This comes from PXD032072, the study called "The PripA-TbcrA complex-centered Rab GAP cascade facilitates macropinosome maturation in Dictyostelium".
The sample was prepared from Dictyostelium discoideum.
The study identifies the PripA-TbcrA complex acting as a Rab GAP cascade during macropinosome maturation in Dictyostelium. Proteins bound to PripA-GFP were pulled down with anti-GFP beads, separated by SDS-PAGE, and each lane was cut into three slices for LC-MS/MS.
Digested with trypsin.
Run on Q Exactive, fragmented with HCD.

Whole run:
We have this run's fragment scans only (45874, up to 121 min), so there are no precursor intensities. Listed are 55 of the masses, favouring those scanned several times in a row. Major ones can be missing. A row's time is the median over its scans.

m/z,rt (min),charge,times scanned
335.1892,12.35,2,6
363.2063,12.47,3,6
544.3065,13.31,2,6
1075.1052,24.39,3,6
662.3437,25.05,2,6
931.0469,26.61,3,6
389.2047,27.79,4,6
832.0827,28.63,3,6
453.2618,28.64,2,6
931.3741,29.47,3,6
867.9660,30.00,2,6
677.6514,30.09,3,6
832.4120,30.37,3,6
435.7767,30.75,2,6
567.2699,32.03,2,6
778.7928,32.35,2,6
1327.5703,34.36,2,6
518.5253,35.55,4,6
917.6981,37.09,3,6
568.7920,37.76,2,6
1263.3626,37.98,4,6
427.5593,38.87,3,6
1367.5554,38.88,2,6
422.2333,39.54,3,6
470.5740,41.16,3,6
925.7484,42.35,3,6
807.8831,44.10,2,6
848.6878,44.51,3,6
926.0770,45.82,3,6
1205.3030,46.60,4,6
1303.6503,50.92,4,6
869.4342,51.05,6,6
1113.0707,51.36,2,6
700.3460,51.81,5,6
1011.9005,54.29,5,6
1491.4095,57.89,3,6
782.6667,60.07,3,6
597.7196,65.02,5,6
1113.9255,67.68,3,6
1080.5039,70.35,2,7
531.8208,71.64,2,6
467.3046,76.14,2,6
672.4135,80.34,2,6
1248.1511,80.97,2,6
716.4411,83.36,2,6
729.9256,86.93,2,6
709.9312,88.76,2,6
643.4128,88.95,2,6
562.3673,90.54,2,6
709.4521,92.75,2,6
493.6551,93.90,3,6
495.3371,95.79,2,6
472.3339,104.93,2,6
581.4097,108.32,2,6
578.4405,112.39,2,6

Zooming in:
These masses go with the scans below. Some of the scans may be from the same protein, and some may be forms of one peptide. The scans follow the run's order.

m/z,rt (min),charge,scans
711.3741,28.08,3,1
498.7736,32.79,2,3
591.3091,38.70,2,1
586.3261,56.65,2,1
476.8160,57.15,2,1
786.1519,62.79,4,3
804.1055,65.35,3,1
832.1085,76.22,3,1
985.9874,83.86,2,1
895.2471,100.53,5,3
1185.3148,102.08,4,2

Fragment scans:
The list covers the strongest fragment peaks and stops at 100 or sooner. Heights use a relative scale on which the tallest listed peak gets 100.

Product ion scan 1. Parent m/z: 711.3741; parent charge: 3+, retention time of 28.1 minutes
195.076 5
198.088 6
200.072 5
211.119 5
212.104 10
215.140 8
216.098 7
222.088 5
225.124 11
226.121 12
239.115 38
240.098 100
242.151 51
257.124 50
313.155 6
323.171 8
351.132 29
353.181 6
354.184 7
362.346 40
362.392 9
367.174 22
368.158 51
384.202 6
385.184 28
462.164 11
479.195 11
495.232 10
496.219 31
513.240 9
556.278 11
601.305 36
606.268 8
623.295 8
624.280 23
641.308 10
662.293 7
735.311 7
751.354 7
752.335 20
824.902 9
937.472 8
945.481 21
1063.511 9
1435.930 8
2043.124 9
Labelled peaks: 239.115 b_2-H2O | 240.098 b_2-NH3 | 257.124 b_2 | 367.174 b_3-H2O | 368.158 b_3-NH3 | 385.184 b_3 | 495.232 b_4-H2O | 496.219 b_4-NH3 | 513.240 b_4 | 623.295 b_5-H2O | 624.280 b_5-NH3 | 641.308 b_5 | 751.354 b_6-H2O | 752.335 b_6-NH3
Best candidate: QQQQQQNDLDIYKLEIK
Estimated confidence: 90%
From: DNA ligase 4 (lig4, Q54CR9)

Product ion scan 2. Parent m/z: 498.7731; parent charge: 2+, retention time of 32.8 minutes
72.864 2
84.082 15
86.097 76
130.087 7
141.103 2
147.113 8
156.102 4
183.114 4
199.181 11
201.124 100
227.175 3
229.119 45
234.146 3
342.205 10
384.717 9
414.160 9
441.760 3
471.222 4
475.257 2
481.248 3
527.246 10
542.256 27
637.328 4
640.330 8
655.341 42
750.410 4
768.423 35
Labelled peaks: 84.082 immonium K-NH3 | 86.097 immonium L/I | 130.087 y_1-NH3 | 147.113 y_1 | 199.181 LL-CO internal | 201.124 a_2 | 227.175 LL internal | 229.119 b_2 | 342.205 b_3 | 384.717 y_6²⁺ | 542.256 y_4 | 637.328 y_5-H2O | 655.341 y_5 | 750.410 y_6-H2O | 768.423 y_6
Best candidate: IDLLHEEK
Estimated confidence: 95%
From: Putative uncharacterized protein DDB_G0280555 (DDB_G0280555, Q54V85)

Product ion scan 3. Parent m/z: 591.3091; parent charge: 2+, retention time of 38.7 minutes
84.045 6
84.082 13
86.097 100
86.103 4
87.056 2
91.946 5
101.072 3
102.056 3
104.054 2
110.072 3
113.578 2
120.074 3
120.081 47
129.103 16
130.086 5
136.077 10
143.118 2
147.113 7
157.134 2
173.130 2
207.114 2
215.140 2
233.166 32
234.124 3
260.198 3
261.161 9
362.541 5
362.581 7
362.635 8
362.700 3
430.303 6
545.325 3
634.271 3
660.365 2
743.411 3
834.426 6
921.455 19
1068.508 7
Labelled peaks: 84.082 immonium K-NH3 | 86.097 immonium L/I | 120.081 immonium F | 129.103 y_1-H2O | 130.086 y_1-NH3 | 147.113 y_1 | 233.166 a_2 | 260.198 y_2 | 261.161 b_2 | 430.303 y_4 | 545.325 y_5 | 660.365 y_6 | 834.426 y_8 | 921.455 y_9 | 1068.508 y_10
Best candidate: IFSSSDDGIIK
Estimated confidence: 99%
From: WD40 repeat-containing protein (DDB_G0293070, Q54CB5)

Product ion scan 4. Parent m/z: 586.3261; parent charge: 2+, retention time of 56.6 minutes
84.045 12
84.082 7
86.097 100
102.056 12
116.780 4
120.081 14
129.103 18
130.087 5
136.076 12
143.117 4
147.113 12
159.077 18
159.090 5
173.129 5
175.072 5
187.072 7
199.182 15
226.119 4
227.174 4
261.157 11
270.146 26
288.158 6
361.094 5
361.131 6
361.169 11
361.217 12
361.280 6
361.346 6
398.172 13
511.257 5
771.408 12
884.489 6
Labelled peaks: 84.082 immonium K-NH3 | 86.097 immonium L/I | 120.081 immonium F | 129.103 y_1-H2O | 130.087 y_1-NH3 | 136.076 immonium Y | 147.113 y_1 | 175.072 b_2 | 199.182 LI-CO internal | 227.174 LI internal | 261.157 y_2 | 270.146 b_3-H2O | 288.158 b_3 | 398.172 SYF internal | 511.257 ISYF internal | 771.408 y_6 | 884.489 y_7
Best candidate: SSLISYFINK
Estimated confidence: 90%
From: WD40 repeat-containing protein (DDB_G0293070, Q54CB5)

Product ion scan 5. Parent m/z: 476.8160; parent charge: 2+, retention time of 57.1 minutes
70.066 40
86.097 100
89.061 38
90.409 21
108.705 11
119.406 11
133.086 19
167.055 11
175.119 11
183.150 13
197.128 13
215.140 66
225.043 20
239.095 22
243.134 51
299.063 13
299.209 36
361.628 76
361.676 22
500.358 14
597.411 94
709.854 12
Labelled peaks: 70.066 immonium P | 86.097 immonium L/I | 175.119 y_1 | 215.140 a_2 | 243.134 b_2 | 299.209 y_5²⁺ | 500.358 y_4 | 597.411 y_5
Best candidate: ELLPLLVR
Estimated confidence: 98%
From: RapGAP/RanGAP domain-containing protein (DDB_G0284825, Q54P30)

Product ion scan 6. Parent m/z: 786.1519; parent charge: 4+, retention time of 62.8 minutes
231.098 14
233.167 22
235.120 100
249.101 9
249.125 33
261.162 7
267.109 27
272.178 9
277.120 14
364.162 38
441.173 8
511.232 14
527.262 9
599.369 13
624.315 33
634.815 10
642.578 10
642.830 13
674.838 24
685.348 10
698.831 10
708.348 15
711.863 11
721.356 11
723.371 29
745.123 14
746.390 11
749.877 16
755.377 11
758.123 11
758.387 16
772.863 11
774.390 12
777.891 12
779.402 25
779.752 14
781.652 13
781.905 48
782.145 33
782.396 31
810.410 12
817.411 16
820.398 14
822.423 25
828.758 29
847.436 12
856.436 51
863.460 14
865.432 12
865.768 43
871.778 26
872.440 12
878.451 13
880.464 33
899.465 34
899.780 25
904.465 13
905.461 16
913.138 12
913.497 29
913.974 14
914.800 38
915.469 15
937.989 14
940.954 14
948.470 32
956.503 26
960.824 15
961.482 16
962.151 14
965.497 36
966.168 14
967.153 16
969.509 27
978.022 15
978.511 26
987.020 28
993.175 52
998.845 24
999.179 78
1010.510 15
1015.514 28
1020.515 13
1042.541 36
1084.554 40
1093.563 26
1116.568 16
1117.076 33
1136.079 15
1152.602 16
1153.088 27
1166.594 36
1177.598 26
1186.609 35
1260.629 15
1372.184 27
Labelled peaks: none
Best candidate: no peptide assigned

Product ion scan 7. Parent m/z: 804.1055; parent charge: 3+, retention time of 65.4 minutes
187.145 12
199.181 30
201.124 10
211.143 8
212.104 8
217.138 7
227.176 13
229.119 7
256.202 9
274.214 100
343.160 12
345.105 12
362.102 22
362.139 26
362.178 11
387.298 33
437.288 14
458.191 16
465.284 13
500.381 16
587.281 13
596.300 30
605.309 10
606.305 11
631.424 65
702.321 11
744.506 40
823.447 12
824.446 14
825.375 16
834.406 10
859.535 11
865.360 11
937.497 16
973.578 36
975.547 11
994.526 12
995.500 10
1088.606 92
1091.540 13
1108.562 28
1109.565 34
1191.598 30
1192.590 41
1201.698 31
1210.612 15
Labelled peaks: none
Best candidate: unassigned

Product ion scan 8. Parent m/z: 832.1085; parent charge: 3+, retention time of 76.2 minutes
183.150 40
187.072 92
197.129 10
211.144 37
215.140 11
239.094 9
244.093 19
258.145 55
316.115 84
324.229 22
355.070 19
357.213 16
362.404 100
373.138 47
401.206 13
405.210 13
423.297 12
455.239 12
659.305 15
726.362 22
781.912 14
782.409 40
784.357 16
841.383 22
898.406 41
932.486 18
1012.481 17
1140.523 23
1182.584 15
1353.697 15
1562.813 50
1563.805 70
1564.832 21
Labelled peaks: none
Best candidate: no confident match

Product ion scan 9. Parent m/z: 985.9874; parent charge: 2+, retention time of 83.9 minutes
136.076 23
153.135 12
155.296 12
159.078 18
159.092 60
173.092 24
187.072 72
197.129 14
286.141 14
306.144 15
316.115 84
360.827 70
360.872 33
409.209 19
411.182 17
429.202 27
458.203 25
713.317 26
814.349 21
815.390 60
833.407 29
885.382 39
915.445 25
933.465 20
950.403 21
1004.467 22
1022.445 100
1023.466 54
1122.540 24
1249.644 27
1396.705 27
Labelled peaks: none
Best candidate: no peptide assigned

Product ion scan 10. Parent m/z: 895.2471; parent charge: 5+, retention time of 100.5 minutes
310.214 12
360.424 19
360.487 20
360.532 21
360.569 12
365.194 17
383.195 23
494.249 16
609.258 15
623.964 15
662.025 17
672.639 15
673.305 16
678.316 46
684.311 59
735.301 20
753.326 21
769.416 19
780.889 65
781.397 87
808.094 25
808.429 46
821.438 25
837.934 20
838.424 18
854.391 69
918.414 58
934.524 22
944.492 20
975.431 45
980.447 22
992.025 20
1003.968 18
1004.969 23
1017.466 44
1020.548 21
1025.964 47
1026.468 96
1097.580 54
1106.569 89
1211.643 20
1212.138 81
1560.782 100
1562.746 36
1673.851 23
Labelled peaks: none
Best candidate: no peptide assigned

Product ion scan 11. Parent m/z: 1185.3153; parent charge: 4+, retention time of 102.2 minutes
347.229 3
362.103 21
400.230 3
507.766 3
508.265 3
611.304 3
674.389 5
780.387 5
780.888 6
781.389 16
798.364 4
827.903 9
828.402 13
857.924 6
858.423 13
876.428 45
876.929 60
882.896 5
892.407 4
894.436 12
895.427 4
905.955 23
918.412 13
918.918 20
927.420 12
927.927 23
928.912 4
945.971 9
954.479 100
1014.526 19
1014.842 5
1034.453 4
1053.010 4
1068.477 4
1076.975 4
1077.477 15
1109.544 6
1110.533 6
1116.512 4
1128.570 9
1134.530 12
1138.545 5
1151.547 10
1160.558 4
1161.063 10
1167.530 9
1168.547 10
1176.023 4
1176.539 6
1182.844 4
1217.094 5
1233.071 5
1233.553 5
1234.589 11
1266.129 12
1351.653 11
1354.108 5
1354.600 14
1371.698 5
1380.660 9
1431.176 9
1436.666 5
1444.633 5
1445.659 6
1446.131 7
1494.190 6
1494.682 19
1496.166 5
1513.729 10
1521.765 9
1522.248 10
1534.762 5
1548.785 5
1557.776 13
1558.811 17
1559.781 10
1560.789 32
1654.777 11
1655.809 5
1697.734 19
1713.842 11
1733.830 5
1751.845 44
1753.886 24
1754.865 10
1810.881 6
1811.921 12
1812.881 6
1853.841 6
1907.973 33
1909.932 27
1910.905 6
Labelled peaks: none
Best candidate: not identified

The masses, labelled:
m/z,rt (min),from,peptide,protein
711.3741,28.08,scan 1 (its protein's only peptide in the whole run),QQQQQQNDLDIYKLEIK,lig4 (rests on one peptide)
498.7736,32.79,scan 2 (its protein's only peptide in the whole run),IDLLHEEK,DDB_G0280555 (rests on one peptide)
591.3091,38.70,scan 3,IFSSSDDGIIK,WD40 repeat-containing protein (Q54CB5)
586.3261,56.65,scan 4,SSLISYFINK,WD40 repeat-containing protein (Q54CB5)
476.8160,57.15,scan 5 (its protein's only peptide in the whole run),ELLPLLVR,RapGAP/RanGAP domain-containing protein (Q54P30) (rests on one peptide)
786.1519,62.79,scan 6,not assigned,-
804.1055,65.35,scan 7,not assigned,-
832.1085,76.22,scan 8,not assigned,-
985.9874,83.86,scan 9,not assigned,-
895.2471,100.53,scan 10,not assigned,-
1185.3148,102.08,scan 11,not assigned,-

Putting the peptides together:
- Scans 3 and 4: 2 peptides of WD40 repeat-containing protein (DDB_G0293070, Q54CB5). These scans cover residues 1007-1016 and 2055-2065 of its 2430 residues.